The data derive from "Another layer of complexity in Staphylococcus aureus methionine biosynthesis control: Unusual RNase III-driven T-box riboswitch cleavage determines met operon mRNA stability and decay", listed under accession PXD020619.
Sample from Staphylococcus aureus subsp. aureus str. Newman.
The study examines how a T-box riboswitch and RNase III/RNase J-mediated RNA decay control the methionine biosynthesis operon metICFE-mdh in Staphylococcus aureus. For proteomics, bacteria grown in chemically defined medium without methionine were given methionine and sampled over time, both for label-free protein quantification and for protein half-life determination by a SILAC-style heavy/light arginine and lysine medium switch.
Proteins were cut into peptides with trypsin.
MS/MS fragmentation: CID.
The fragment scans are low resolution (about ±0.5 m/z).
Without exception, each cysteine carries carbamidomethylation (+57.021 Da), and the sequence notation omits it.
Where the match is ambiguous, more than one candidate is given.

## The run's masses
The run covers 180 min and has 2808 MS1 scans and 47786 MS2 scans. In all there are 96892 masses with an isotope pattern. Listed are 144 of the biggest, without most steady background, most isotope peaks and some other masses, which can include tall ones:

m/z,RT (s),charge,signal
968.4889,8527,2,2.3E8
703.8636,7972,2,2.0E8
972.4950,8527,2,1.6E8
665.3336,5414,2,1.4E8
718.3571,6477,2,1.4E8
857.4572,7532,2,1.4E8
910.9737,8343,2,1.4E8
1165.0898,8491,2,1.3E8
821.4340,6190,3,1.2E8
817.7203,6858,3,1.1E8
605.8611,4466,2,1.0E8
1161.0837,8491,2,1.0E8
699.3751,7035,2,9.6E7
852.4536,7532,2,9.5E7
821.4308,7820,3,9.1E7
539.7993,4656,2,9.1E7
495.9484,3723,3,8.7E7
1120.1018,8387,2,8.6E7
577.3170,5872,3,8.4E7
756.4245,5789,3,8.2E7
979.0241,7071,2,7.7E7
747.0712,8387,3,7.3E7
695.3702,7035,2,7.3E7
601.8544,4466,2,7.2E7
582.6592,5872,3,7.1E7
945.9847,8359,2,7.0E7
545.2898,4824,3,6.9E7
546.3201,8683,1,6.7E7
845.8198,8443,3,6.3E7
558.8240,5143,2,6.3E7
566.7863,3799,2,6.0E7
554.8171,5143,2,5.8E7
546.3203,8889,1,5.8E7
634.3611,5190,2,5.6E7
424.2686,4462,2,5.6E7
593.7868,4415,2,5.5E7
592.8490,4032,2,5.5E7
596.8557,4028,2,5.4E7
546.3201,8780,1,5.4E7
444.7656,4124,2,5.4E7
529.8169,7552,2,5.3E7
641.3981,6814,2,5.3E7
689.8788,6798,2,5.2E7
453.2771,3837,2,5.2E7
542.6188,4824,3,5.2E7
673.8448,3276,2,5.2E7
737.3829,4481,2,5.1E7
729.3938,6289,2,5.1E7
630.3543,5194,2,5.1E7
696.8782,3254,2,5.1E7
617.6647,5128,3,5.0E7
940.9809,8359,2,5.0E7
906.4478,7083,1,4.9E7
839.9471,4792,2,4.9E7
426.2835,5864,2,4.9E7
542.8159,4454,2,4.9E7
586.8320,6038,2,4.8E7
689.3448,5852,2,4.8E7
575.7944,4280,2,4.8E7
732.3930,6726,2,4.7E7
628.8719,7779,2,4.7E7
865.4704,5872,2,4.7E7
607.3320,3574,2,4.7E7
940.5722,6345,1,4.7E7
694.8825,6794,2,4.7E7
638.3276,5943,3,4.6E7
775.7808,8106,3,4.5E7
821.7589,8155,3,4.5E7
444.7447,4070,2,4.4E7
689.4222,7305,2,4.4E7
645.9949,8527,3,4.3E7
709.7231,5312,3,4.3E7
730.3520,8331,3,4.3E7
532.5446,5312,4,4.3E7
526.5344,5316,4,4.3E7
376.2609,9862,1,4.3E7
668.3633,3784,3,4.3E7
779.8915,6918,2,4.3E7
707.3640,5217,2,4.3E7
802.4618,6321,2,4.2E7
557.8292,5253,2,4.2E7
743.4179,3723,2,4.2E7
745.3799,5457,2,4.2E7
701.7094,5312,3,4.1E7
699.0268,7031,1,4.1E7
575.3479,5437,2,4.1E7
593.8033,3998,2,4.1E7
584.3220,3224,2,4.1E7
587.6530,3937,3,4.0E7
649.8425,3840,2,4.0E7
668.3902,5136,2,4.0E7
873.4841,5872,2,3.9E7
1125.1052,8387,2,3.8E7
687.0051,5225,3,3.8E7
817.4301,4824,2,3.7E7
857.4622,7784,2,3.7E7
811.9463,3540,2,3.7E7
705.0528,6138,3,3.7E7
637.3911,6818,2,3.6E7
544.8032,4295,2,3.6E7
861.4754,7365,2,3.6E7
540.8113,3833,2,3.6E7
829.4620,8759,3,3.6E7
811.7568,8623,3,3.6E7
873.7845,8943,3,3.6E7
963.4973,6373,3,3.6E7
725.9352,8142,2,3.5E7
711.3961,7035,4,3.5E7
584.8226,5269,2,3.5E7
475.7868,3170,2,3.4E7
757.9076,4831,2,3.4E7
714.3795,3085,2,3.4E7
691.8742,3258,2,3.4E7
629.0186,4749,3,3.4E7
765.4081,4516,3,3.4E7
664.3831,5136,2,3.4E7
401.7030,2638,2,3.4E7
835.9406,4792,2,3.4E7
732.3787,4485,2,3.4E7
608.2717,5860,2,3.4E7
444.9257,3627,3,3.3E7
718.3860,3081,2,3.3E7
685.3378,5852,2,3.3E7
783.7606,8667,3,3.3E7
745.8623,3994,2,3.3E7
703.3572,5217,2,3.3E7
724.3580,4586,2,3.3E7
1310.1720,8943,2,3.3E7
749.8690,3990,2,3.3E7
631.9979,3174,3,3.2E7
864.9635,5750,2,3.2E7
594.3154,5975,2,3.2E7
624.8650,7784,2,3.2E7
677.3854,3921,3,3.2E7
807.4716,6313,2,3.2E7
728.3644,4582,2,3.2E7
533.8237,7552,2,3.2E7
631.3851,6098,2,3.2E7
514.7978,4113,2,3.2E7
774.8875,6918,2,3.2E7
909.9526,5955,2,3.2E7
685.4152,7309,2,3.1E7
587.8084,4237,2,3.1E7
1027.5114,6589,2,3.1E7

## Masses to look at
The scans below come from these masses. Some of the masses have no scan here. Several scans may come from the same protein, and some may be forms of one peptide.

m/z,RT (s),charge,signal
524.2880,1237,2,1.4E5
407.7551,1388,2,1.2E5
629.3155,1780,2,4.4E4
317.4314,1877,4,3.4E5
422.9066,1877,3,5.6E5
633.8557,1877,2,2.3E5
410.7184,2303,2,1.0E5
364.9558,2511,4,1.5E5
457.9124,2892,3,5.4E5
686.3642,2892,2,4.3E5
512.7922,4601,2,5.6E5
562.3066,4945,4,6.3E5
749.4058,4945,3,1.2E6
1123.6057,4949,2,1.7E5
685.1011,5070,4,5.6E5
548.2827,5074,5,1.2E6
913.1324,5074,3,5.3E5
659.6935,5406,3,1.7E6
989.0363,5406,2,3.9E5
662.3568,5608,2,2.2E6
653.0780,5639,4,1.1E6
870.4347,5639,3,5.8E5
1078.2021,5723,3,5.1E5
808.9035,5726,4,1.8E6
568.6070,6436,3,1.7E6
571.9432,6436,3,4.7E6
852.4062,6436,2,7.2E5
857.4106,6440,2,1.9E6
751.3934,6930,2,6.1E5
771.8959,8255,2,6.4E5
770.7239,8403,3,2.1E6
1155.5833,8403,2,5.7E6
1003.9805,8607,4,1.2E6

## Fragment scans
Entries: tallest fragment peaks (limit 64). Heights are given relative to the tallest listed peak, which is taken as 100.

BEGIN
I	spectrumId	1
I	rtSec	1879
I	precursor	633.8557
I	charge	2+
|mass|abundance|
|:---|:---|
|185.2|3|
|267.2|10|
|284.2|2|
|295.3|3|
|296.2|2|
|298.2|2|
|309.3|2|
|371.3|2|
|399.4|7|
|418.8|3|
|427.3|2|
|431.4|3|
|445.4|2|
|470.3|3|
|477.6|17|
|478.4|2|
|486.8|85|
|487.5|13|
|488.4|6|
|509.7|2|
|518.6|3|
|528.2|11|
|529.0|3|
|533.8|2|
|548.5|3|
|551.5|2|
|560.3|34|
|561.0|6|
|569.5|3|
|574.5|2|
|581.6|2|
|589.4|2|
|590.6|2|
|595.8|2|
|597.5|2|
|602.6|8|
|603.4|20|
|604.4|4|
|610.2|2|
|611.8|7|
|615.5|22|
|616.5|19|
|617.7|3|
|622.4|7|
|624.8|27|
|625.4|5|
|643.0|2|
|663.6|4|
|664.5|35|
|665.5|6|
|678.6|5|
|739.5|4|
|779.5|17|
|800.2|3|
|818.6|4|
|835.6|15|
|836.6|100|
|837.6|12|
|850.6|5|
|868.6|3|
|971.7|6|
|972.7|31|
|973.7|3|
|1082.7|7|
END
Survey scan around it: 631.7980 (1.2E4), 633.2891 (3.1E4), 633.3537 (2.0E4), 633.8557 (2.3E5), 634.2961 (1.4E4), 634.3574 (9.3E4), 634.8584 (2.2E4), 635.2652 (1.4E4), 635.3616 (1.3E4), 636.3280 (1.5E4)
Fragment matches: 836.6 y7, 486.8 y8^2, 664.5 y5, 560.3 y9^2, 972.7 y8, 624.8 precursor-H2O^2, 603.4 b5, 779.5 y6, 837.6 y7 13C, 267.2 a2, 399.4 y3, 1082.7 b9, 488.4 b4, 665.5 y5 13C, 850.6 b7-H2O, 818.6 y7-H2O, 739.5 b6, 604.4 b5 13C, 185.2 y1, 868.6 b7, 295.3 b2, 431.4 b3, 470.3 b4-H2O, 418.8 y7^2, 973.7 y8 13C, 298.2 y2
Shortlist:
#1 FFK(+8)GDK(+8)ETLR(+10) (prob. 99%)

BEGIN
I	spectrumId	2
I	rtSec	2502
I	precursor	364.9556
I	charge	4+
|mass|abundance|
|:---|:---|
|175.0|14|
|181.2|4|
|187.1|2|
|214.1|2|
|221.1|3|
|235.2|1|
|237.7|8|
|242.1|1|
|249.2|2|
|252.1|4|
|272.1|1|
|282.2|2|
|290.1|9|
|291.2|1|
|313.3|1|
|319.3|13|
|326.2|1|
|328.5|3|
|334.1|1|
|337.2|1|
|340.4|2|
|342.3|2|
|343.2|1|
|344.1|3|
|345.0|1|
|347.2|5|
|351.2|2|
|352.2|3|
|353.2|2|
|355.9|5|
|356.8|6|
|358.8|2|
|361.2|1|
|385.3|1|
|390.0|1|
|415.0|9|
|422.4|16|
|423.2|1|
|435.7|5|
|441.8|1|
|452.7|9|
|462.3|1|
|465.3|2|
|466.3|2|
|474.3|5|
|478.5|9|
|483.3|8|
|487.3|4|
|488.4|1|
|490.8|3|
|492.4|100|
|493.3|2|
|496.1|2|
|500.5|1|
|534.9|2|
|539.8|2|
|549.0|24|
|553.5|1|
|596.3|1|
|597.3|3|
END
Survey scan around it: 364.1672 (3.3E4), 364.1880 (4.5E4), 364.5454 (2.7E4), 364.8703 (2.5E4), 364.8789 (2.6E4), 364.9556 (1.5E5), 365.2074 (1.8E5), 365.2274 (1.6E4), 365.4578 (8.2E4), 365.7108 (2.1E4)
Fragment matches: 492.4 b10^2, 549.0 b11^2, 175.0 y1, 290.1 y2, 415.0 y12^3, 452.7 y13^3, 474.3 y4, 435.7 b9^2, 344.1 y3-NH3, 352.2 b3
Shortlist:
#1 TLHPAVHGGILADR (prob. 99%)

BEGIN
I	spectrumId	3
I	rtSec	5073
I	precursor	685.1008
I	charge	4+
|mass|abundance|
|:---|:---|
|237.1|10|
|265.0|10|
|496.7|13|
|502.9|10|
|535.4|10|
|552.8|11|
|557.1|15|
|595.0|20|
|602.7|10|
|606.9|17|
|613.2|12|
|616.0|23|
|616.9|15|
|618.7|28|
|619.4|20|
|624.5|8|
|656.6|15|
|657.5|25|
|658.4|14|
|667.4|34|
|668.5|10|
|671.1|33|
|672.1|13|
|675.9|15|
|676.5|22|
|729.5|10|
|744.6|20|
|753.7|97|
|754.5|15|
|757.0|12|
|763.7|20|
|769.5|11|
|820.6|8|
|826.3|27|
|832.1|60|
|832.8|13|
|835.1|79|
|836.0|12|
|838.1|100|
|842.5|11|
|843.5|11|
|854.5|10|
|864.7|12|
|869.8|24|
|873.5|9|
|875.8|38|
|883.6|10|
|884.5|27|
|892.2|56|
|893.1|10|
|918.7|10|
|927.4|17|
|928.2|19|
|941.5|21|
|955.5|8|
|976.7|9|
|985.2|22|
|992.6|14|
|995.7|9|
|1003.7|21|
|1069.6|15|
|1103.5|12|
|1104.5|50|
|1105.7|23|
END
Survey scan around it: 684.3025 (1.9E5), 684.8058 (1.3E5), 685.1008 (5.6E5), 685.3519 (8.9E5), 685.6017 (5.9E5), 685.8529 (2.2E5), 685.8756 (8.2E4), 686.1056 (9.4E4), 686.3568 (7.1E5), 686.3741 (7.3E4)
Fragment matches: 838.1 y21^3, 753.7 y12^2, 835.1 y13^2, 892.2 y14^2, 875.8 y22^3, 884.5 b8, 616.0 y10^2, 985.2 y16^2, 1003.7 b17^2, 619.4 y5, 927.4 y15^2 or a9, 1069.6 b10, 992.6 y8, 864.7 b15-H2O^2 or b22^3, 757.0 y19^3, 769.5 b7, 535.4 b10^2, 502.9 y12^3, 873.5 b15^2, 955.5 b9
Shortlist:
#1 LLDKGEIDANYFQHTPYLNTEKK (prob. 99%)

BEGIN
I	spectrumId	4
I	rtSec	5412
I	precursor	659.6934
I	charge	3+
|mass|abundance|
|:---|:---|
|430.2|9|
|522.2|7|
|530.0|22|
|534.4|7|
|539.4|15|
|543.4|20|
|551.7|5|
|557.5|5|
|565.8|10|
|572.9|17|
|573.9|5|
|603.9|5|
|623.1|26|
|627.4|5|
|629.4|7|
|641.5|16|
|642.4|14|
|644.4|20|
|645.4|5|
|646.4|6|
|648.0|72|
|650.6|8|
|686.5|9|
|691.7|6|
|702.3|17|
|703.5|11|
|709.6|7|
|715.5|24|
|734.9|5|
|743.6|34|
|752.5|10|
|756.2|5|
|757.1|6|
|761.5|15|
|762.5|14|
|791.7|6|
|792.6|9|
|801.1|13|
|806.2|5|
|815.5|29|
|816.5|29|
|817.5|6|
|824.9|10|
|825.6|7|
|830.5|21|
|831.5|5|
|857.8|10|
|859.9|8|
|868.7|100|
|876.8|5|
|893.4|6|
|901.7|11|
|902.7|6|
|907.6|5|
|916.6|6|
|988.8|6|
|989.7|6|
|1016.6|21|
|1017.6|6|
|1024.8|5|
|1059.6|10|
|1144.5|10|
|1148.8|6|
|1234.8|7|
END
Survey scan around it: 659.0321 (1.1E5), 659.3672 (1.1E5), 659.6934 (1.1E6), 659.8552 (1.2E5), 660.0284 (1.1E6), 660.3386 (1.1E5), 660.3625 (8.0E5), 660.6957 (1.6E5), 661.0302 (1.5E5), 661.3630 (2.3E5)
Fragment matches: 868.7 y16^2, 743.6 y14^2, 815.5 b7-H2O, 715.5 y7, 530.0 b9-H2O^2, 830.5 y8, 1016.6 y10, 644.4 y6, 543.4 y5, 572.9 y11^2, 702.3 b6-H2O, 801.1 b15-H2O^2, 901.7 y9, 824.9 y15^2, 430.2 y4, 686.5 y13^2, 629.4 y12^2, 1017.6 y10 13C, 902.7 y9 13C, 831.5 y8 13C, 645.4 y6 13C
Shortlist:
#1 QLSYNNIKDADATLALVK (prob. 99%)

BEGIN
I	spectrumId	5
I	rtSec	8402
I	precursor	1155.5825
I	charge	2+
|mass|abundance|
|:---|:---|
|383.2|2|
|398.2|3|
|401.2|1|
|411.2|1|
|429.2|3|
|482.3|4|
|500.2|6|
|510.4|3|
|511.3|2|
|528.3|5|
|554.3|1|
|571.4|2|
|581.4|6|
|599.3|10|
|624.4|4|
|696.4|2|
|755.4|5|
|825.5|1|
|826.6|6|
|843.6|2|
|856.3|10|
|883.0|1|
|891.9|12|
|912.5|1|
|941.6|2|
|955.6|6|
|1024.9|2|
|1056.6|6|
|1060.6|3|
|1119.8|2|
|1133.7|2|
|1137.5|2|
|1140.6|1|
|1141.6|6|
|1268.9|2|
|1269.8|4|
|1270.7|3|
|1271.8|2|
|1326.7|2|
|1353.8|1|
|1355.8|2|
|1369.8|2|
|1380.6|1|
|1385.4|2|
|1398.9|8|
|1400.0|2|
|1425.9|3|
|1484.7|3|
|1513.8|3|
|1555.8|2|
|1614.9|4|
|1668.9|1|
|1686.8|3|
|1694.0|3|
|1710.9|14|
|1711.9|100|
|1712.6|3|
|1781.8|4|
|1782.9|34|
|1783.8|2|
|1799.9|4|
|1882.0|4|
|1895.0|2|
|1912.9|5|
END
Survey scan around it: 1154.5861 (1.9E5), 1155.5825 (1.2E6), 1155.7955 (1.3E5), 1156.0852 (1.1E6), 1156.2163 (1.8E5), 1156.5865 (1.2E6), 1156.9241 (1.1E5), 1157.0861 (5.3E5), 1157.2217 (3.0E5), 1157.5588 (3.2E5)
Fragment matches: 1711.9 y14, 1782.9 y15, 891.9 y15^2, 856.3 y14^2, 599.3 b6, 1398.9 y11, 1141.6 y9, 581.4 b6-H2O, 500.2 a5, 1056.6 y18^2, 955.6 y8, 826.6 y7, 1912.9 b17, 755.4 y6, 528.3 b5, 1269.8 y10, 1781.8 b16-H2O, 1799.9 b16, 1882.0 y16, 624.4 y5, 1614.9 y13, 1513.8 y12, 1270.7 y10 13C, 510.4 b5-H2O, 429.2 b4, 1694.0 y14-H2O, 1686.8 b15, 1484.7 b13, 398.2 y3, 1400.0 y11 13C, 1555.8 b14, 941.6 y16^2, 1783.8 y15 13C, 1355.8 b12
Shortlist:
#1 VVTEVAPTDEQWEAMLLGWK(+8) (prob. 99%)

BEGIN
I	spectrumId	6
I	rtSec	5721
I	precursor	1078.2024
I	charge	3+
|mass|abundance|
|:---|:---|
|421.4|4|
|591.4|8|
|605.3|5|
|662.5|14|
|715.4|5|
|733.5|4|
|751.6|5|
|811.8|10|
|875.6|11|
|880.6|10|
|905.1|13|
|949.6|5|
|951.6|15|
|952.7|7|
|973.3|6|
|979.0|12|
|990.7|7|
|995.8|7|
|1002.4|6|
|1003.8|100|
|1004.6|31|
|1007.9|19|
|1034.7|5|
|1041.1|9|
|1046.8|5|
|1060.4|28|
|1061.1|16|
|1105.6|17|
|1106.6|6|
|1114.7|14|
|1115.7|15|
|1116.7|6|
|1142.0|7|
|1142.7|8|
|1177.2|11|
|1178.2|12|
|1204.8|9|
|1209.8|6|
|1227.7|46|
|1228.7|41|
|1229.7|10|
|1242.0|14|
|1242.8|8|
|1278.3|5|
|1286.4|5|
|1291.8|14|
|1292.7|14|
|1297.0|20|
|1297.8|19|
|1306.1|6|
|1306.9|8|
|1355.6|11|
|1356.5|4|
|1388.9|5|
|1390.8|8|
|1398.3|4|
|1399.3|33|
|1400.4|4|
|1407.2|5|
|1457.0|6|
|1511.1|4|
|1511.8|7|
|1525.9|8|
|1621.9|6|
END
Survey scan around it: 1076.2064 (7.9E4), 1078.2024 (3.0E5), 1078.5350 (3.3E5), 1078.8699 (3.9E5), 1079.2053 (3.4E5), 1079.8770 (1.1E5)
Fragment matches: 1003.8 y19^2, 1227.7 b11, 1228.7 b11 13C, 1060.4 y20^2, 1007.9 y28^3, 1105.6 y10, 951.6 b9, 1292.7 y12 13C, 1291.8 y12, 1114.7 b10, 1242.0 y23^2, 662.5 y6, 1355.6 y25^2, 1177.2 y22^2, 875.6 y8, 811.8 y15^2, 880.6 b8, 1204.8 y11, 591.4 y5, 1306.9 b12-H2O, 952.7 b9 13C, 990.7 y9, 1621.9 y15, 1209.8 b11-H2O, 1106.6 y10 13C, 1286.4 b24^2, 751.6 b7, 421.4 y3, 733.5 b7-H2O
Shortlist:
#1 IVSHSVQEAYLPTGEGCLSVDDNVAGLVHR(+10) (prob. 99%)

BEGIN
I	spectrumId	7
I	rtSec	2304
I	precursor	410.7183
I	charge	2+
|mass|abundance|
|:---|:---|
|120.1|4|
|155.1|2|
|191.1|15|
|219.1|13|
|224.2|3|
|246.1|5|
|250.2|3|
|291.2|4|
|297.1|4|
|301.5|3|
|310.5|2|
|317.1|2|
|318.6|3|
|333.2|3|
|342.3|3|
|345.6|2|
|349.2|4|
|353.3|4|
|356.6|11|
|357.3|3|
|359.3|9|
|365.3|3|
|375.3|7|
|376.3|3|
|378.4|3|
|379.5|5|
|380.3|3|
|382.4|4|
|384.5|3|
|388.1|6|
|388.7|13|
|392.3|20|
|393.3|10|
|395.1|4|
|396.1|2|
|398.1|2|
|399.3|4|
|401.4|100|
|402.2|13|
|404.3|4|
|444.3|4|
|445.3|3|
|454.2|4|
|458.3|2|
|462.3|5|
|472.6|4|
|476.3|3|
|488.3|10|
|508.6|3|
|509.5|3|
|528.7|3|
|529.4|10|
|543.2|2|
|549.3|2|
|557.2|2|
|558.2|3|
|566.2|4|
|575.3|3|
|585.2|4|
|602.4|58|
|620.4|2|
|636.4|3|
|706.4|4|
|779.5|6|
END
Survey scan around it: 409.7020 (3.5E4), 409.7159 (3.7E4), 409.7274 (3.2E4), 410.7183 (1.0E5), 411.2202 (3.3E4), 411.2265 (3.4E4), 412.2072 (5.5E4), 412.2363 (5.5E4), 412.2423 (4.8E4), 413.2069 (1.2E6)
Fragment matches: 401.4 precursor-H2O^2, 602.4 y5, 191.1 a2, 219.1 b2, 488.3 y4, 359.3 y3, 462.3 b4, 246.1 y2, 444.3 b4-H2O, 120.1 immonium F, 575.3 b5, 333.2 b3, 557.2 b5-H2O
Shortlist:
#1 AFNEIAR (prob. 95%)

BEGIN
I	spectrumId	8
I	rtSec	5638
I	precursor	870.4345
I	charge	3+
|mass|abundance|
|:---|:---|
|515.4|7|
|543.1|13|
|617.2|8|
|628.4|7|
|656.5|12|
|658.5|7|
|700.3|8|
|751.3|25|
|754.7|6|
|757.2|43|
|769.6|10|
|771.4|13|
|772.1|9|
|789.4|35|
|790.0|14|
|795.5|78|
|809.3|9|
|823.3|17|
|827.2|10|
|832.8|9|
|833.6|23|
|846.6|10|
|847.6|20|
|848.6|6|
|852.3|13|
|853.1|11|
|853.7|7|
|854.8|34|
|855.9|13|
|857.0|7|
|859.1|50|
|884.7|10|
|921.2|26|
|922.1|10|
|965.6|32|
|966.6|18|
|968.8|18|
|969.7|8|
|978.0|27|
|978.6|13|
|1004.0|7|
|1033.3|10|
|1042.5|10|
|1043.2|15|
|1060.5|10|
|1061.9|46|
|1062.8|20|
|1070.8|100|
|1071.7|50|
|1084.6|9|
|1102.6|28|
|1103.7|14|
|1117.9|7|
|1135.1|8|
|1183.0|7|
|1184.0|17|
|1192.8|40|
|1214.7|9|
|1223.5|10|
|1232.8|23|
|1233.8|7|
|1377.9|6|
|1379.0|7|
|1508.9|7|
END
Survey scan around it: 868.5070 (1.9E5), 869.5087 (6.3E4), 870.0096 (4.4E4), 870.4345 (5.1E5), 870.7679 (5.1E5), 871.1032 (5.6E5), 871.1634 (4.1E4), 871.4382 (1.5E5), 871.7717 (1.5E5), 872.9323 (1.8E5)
Compared with scan 3, the neutral mass is about 128.09 Da lighter. Shared peaks include scan 3's b7, b8 and b17^2. Shifted by that mass, divided by the ion's charge: that scan's y16^2 to 921.2 (y15^2 here), y21^3 to 795.5 (y20^3 here).
Fragment matches: 1070.8 y18^2, 795.5 y20^3, 757.2 y19^3, 965.6 y8, 1102.6 y9, 978.0 y16^2, 921.2 y15^2, 847.6 y7-NH3, 966.6 y8 13C, 823.3 b14^2, 1103.7 y9 13C, 656.5 b6, 1042.5 y17^2, 769.6 b7, 1033.3 y17-H2O^2, 884.7 b8, 846.6 y7-H2O, 1060.5 b18^2, 1214.7 b11-H2O, 1084.6 y9-H2O, 617.2 b11^2, 628.4 a6, 1379.0 y11 13C, 1004.0 b17^2, 848.6 y7-NH3 13C, 754.7 b13^2, 1377.9 y11
Shortlist:
#1 LLDKGEIDANYFQHTPYLNTEK (prob. 99%)

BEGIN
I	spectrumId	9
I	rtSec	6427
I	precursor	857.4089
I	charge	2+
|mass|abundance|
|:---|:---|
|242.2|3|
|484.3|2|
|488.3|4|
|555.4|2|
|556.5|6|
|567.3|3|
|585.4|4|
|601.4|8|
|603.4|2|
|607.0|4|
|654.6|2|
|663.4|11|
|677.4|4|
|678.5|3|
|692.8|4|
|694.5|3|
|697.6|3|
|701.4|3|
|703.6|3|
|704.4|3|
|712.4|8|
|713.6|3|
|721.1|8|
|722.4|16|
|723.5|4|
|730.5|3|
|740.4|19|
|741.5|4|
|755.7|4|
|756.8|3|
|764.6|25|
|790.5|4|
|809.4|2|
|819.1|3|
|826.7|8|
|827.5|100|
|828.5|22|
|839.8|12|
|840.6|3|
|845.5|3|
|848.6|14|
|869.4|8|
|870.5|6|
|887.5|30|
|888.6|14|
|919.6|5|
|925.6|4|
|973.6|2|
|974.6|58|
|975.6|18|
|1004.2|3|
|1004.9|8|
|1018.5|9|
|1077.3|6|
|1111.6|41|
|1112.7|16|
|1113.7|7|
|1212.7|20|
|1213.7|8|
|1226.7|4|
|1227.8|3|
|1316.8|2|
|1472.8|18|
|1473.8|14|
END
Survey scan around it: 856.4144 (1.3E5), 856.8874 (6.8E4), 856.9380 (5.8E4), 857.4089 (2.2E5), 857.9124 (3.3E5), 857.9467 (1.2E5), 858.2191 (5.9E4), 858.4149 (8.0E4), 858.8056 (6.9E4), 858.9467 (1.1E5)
Fragment matches: 827.5 y7, 974.6 y8, 1111.6 y9, 887.5 b8, 764.6 y13^2, 828.5 y7 13C, 1212.7 y10, 740.4 b7, 975.6 y8 13C, 1472.8 b13, 1112.7 y9 13C, 722.4 b7-H2O, 848.6 precursor-H2O^2, 1473.8 b13 13C, 888.6 b8 13C, 663.4 y11^2, 601.4 y5, 1213.7 y10 13C, 721.1 y12^2, 1113.7 b10, 556.5 y9^2, 607.0 y10^2, 585.4 b6-H2O, 1226.7 b11, 741.5 b7 13C, 488.3 y4, 242.2 y2, 1227.8 b11 13C, 730.5 y6, 603.4 b6, 484.3 b5-H2O
Shortlist:
#1 SVSDLTHFPEIMDGR(+10) (prob. 99%)

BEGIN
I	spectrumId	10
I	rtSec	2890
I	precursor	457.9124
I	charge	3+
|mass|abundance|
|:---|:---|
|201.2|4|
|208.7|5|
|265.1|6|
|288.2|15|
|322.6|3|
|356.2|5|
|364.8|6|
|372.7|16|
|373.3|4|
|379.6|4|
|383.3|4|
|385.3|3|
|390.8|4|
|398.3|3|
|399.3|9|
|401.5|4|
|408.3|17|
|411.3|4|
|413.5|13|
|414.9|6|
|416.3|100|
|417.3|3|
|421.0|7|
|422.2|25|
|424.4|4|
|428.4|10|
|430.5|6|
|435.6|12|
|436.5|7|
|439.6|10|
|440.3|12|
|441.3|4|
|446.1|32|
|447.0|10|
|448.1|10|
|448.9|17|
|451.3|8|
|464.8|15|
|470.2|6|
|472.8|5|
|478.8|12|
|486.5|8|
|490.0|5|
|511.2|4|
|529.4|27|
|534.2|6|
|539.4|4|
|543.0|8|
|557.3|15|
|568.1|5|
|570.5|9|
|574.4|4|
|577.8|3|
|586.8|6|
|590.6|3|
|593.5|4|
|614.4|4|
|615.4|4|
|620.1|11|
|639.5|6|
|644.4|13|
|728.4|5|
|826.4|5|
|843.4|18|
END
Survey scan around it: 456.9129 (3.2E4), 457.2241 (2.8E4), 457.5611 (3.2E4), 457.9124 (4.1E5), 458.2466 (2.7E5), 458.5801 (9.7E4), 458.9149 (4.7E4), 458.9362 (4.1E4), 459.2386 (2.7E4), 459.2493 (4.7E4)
Fragment matches: 416.3 y3, 529.4 y4, 422.2 b8^2, 843.4 b8, 408.3 y7^2, 288.2 y2, 557.3 b5, 644.4 y5, 478.8 b9^2, 428.4 b4 or y11-H2O^3, 399.3 y7-H2O^2 or y3-NH3, 543.0 b10^2, 586.8 y10^2, 364.8 b7^2, 728.4 b7, 472.8 y8^2, 614.4 b6, 398.3 y3-H2O, 417.3 y3 13C
Shortlist:
#1 AKDIEGNDIQLR (prob. 99%)

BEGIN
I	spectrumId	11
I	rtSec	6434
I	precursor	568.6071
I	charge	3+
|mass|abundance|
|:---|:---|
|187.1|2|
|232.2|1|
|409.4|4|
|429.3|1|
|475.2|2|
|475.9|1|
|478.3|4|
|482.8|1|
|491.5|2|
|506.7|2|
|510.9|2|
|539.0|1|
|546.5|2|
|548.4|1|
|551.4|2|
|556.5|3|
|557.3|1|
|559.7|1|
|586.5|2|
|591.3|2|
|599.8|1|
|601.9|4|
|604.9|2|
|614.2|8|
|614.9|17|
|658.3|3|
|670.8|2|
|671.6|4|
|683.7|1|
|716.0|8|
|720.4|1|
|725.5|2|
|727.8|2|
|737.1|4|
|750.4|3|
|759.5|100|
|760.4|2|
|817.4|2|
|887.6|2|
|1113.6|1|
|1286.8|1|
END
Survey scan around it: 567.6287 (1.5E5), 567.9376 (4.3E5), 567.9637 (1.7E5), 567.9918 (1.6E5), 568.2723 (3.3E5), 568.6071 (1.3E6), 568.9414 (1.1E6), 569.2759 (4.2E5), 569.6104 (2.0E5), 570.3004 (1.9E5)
Compared with scan 9, this peptide measures about 10.00 Da lighter. Moved by the same mass, divided by the ion's charge: scan 9's y4 to 478.3, y7 to 817.4, y9^2 to 551.4, y10^2 to 601.9, y11^2 to 658.3.
Fragment matches: 759.5 y13^2, 614.2 b11^2, 716.0 y12^2, 478.3 y4, 409.4 y7^2, 601.9 y10^2, 737.1 b13^2, 750.4 y13-H2O^2, 658.3 y11^2, 551.4 y9^2, 506.7 y13^3, 187.1 b2, 817.4 y7
Shortlist:
#1 SVSDLTHFPEIMDGR (prob. 99%)

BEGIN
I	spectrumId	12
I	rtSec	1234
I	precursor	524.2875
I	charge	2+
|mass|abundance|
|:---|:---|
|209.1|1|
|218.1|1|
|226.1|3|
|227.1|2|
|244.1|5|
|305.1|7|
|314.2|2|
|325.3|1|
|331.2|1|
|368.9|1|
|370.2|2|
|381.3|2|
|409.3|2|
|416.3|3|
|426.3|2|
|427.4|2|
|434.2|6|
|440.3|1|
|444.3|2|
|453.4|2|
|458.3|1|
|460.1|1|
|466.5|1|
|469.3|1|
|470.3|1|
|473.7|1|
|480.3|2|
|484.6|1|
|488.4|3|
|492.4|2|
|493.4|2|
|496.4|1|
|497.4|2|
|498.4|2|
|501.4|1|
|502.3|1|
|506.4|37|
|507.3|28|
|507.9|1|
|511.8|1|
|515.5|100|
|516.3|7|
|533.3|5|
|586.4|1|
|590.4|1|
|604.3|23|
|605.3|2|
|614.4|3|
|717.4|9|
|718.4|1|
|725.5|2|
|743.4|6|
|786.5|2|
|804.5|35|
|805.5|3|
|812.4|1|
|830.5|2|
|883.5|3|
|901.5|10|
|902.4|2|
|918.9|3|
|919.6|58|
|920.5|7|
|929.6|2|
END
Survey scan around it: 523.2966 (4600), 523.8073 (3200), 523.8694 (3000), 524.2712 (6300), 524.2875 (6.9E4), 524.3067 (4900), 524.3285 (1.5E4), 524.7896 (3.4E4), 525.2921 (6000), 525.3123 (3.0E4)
Fragment matches: 515.5 precursor-H2O^2, 919.6 y9, 804.5 y8, 604.3 y6, 901.5 b9, 717.4 y7, 920.5 y9 13C, 305.1 y3, 434.2 y4, 743.4 b7, 244.1 b2, 533.3 y5, 614.4 b6, 805.5 y8 13C, 883.5 b9-H2O, 226.1 b2-H2O, 498.4 b5-NH3, 725.5 b7-H2O, 497.4 b5-H2O, 605.3 y6 13C, 718.4 y7 13C
Shortlist:
#1 KDSIAVESAK (prob. 99%)

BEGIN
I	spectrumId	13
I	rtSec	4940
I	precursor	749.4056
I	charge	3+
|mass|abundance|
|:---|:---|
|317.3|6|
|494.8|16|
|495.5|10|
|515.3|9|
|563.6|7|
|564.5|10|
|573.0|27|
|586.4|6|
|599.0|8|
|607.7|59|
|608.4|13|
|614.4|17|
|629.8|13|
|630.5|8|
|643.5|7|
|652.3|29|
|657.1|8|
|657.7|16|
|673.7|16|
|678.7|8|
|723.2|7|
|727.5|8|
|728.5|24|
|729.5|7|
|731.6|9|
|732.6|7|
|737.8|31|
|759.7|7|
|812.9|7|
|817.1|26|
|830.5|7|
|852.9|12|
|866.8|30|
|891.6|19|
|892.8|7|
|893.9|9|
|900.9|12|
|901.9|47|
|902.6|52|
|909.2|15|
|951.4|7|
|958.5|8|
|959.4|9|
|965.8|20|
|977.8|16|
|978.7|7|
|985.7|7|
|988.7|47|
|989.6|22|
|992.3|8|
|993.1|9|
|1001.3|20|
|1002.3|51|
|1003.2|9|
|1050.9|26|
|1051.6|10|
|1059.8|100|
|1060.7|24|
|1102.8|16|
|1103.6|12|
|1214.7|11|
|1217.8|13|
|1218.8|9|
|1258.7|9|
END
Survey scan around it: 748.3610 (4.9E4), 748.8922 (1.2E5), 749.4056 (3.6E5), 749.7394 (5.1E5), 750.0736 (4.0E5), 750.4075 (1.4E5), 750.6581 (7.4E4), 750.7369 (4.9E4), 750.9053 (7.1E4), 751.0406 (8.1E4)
Fragment matches: 1059.8 y20^2, 1002.3 y19^2, 988.7 y9, 901.9 y17^2, 866.8 y16^2, 573.0 b11^2, 1050.9 b20^2 or y20-H2O^2, 817.1 y15^2, 728.5 y7, 989.6 y9 13C, 1001.3 b19^2, 965.8 b18^2, 891.6 y8, 614.4 b6, 1102.8 y10, 673.7 y12^2, 657.7 y6, 909.2 b17^2, 1217.8 y11, 629.8 b12^2, 852.9 b16^2, 1103.6 y10 13C, 1218.8 y11 13C, 1258.7 b12, 515.3 b5 or b10^2, 992.3 b19-H2O^2, 958.5 y18^2, 678.7 b13^2, 830.5 b8, 892.8 y8 13C, 729.5 y7 13C, 586.4 a6, 317.3 y3
Shortlist:
#1 KDSIAVESAKDNPYANLIAVK (prob. 99%)

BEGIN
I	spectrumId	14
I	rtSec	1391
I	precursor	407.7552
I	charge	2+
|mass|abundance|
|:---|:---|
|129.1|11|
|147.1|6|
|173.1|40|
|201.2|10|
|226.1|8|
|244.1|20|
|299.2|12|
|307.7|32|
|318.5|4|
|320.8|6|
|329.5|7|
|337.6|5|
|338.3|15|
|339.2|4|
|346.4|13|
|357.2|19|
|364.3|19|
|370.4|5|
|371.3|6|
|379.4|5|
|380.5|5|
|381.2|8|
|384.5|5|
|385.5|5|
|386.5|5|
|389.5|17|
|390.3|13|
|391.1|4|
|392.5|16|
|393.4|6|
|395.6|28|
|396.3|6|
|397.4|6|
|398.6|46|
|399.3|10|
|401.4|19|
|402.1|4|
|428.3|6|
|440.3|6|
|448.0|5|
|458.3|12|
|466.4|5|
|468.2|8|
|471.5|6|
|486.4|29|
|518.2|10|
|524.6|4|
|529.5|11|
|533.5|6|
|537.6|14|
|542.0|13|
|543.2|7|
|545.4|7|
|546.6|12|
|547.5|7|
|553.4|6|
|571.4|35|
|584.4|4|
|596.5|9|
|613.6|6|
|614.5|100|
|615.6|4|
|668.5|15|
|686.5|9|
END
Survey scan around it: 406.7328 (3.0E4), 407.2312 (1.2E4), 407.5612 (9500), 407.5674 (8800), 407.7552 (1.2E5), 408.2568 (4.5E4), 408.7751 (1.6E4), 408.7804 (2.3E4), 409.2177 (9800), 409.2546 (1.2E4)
Fragment matches: 614.5 y5, 398.6 precursor-H2O^2, 173.1 a2, 571.4 b5, 307.7 y5^2, 486.4 y4, 244.1 y2, 357.2 y3, 364.3 y6^2, 668.5 b6, 458.3 b4, 129.1 y1-H2O, 201.2 b2, 226.1 y2-H2O, 468.2 y4-H2O, 553.4 b5-H2O, 440.3 b4-H2O, 147.1 y1, 615.6 y5 13C
Shortlist:
#1 SLKELPK (prob. 99%)

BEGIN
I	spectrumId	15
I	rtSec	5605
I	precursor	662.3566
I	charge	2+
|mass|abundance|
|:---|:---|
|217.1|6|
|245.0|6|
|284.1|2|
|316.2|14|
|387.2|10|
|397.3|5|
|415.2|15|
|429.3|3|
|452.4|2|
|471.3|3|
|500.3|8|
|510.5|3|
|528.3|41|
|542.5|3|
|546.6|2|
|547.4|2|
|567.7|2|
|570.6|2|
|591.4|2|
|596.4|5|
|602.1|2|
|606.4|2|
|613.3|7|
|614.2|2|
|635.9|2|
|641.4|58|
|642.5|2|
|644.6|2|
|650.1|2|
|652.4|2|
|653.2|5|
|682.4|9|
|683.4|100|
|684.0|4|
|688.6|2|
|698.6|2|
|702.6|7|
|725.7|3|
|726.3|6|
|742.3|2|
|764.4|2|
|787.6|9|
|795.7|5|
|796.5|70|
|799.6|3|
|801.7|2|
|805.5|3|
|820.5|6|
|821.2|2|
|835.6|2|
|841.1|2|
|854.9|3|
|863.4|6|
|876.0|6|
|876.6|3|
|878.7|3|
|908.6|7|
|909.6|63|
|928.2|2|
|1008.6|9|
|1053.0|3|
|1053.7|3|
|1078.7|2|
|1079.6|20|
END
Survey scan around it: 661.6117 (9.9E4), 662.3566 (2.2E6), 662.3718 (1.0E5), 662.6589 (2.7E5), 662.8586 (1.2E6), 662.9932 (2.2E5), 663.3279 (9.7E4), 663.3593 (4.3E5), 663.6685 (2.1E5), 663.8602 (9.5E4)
Fragment matches: 683.4 y7, 796.5 y8, 909.6 y9, 641.4 b6, 528.3 b5, 1079.6 y11, 415.2 b4, 316.2 b3, 387.2 a4, 1008.6 y10, 500.3 a5, 217.1 a2, 245.0 b2, 397.3 b4-H2O, 510.5 b5-H2O, 471.3 y5, 642.5 b6 13C
Shortlist:
#1 MIAVLIPDDGSGK(+8) (prob. 99%)

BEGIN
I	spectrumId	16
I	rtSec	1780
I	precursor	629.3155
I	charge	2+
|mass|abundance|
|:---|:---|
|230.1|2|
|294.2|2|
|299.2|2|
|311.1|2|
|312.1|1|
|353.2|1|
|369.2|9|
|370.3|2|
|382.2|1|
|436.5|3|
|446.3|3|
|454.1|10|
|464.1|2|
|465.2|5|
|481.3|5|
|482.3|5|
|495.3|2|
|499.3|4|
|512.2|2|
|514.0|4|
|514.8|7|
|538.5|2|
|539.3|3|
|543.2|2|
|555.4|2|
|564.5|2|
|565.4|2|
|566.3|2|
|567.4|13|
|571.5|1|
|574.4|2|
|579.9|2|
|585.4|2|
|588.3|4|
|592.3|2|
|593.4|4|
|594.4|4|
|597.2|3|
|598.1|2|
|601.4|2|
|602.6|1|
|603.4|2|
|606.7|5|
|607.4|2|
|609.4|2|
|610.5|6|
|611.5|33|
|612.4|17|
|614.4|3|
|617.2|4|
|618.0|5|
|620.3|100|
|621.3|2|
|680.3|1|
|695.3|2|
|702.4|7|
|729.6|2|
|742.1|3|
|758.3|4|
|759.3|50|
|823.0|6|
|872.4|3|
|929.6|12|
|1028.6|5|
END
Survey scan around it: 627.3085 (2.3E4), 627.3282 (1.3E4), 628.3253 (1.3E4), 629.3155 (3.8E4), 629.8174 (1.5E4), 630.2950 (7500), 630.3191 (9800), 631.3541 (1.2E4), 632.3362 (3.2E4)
Fragment matches: 620.3 precursor-H2O^2, 759.3 y7, 929.6 y9, 369.2 b4-NH3, 702.4 y6, 514.8 y10^2, 610.5 b7-NH3, 482.3 b5-NH3, 1028.6 y10, 481.3 b5-H2O, 499.3 b5, 539.3 b6-NH3, 446.3 y3, 614.4 y5-NH3, 872.4 y8, 370.3 b4-NH3 13C, 299.2 y2, 565.4 y11^2, 609.4 b7-H2O
Shortlist:
#1 QTVGIGAGQM(ox)NR(+10) (prob. 99%)

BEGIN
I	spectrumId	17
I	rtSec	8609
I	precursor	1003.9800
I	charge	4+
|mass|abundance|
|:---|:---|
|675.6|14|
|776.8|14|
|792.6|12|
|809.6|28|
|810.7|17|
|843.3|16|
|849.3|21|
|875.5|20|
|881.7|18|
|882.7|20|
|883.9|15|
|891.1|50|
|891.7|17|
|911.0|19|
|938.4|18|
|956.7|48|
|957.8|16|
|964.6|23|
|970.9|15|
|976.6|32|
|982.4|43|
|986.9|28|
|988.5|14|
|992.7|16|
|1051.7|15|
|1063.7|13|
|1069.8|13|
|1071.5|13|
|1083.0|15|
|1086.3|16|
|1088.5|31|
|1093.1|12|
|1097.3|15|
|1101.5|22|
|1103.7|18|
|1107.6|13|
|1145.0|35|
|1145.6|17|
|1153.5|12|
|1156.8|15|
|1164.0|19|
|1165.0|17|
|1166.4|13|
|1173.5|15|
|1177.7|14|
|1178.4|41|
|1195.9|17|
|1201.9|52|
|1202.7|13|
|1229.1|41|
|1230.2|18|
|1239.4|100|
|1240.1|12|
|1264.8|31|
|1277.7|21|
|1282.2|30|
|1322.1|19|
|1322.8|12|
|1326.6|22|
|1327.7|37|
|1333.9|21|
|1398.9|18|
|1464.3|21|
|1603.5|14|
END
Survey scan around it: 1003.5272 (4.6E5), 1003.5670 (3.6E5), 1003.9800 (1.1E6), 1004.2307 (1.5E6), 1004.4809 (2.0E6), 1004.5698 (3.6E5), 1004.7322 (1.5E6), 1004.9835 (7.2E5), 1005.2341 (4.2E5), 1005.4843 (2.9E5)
Fragment matches: 956.7 y9, 982.4 b27^3, 809.6 y8, 1164.0 b21^2, 810.7 y8 13C, 957.8 y9 13C, 1051.7 y10-H2O, 1156.8 y11, 1069.8 y10, 792.6 y8-NH3
Shortlist:
#1 HMNPCGVGIGDTIEQAFQHAYEADSQSIFGGIVALNR(+10) (prob. 80%)

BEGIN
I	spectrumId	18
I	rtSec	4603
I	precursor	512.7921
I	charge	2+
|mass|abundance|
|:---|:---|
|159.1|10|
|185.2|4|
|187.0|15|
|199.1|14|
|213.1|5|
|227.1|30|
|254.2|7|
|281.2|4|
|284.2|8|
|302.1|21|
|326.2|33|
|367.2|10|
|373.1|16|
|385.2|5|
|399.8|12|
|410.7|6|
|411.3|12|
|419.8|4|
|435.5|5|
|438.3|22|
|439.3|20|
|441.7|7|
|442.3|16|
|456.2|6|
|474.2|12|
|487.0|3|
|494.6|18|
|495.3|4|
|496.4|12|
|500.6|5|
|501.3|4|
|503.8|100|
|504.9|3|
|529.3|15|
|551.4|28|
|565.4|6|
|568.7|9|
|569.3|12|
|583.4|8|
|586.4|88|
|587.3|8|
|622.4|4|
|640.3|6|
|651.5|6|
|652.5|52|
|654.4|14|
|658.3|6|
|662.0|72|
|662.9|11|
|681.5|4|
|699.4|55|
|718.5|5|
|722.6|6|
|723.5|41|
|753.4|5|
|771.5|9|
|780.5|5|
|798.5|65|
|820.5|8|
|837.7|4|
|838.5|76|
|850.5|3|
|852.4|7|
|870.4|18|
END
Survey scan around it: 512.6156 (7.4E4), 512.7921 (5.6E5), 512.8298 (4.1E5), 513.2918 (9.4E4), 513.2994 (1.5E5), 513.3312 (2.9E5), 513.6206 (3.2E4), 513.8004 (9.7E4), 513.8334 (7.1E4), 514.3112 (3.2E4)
Fragment matches: 503.8 precursor-H2O^2, 838.5 y8, 652.5 y6, 723.5 y7, 551.4 y5, 438.3 y4, 302.1 b3, 870.4 b9, 373.1 b4, 187.0 b2, 474.2 b5, 569.3 b6-H2O, 367.2 y3, 159.1 a2, 771.5 b8, 284.2 b3-H2O, 820.5 y8-H2O, 852.4 b9-H2O, 254.2 y2, 456.2 b5-H2O, 640.3 b7-H2O, 658.3 b7, 753.4 b8-H2O, 419.8 y8^2
Shortlist:
#1 DADATLALVK(+8) (prob. 99%)

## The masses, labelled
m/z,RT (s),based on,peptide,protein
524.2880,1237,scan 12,KDSIAVESAK,Lipoprotein (A0A0H3K6X5)
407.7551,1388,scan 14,SLKELPK,Lipoprotein (A0A0H3K6X5)
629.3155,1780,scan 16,QTVGIGAGQM(ox)NR(+10),purH
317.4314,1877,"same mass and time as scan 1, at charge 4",FFK(+8)GDK(+8)ETLR(+10),purH
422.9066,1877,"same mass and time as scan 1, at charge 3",FFK(+8)GDK(+8)ETLR(+10),purH
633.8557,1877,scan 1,FFK(+8)GDK(+8)ETLR(+10),purH
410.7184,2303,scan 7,AFNEIAR,Uncharacterized protein (A0A0H3KD65)
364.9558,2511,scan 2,TLHPAVHGGILADR,purH
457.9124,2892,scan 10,AKDIEGNDIQLR,def
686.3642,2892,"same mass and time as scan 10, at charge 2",AKDIEGNDIQLR,def
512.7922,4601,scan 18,DADATLALVK(+8),purH
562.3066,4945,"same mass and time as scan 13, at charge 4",KDSIAVESAKDNPYANLIAVK,Lipoprotein (A0A0H3K6X5)
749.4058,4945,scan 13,KDSIAVESAKDNPYANLIAVK,Lipoprotein (A0A0H3K6X5)
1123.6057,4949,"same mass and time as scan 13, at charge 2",KDSIAVESAKDNPYANLIAVK,Lipoprotein (A0A0H3K6X5)
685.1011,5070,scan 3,LLDKGEIDANYFQHTPYLNTEKK,Lipoprotein (A0A0H3K6X5)
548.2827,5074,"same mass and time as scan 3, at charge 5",LLDKGEIDANYFQHTPYLNTEKK,Lipoprotein (A0A0H3K6X5)
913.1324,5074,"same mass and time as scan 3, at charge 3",LLDKGEIDANYFQHTPYLNTEKK,Lipoprotein (A0A0H3K6X5)
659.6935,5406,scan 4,QLSYNNIKDADATLALVK,purH
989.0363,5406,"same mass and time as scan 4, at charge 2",QLSYNNIKDADATLALVK,purH
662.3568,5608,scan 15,MIAVLIPDDGSGK(+8),def
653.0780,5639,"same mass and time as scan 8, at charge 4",LLDKGEIDANYFQHTPYLNTEK,Lipoprotein (A0A0H3K6X5)
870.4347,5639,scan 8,LLDKGEIDANYFQHTPYLNTEK,Lipoprotein (A0A0H3K6X5)
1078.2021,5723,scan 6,IVSHSVQEAYLPTGEGCLSVDDNVAGLVHR(+10),def
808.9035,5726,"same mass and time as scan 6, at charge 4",IVSHSVQEAYLPTGEGCLSVDDNVAGLVHR(+10),def
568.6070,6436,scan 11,SVSDLTHFPEIMDGR,purH
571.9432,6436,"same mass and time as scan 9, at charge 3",SVSDLTHFPEIMDGR(+10),purH
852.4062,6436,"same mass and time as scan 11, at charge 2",SVSDLTHFPEIMDGR,purH
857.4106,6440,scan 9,SVSDLTHFPEIMDGR(+10),purH
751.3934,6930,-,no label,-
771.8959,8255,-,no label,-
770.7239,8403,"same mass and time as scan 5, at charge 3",VVTEVAPTDEQWEAMLLGWK(+8),purH
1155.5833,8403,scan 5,VVTEVAPTDEQWEAMLLGWK(+8),purH
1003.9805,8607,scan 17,HMNPCGVGIGDTIEQAFQHAYEADSQSIFGGIVALNR(+10) (uncertain),"purH, if the peptide is right"

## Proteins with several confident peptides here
- Scans 1, 2, 4, 5, 9, 11, 16 and 18: 7 peptides of Bifunctional purine biosynthesis protein PurH (purH, A6QFT1). These scans cover residues 47-61, 64-77, 187-196, 227-244, 369-388 and 405-416 of its 492 residues. Scan 17 may belong here too.
- Scans 3, 8, 12, 13 and 14: 5 peptides of Lipoprotein (NWMN_0782, A0A0H3K6X5). These scans cover residues 74-96, 122-128 and 216-236 of its 273 residues.
- Scans 6, 10 and 15: 3 peptides of Peptide deformylase (def, P68826). These scans cover residues 72-84, 95-124 and 132-143 of its 183 residues.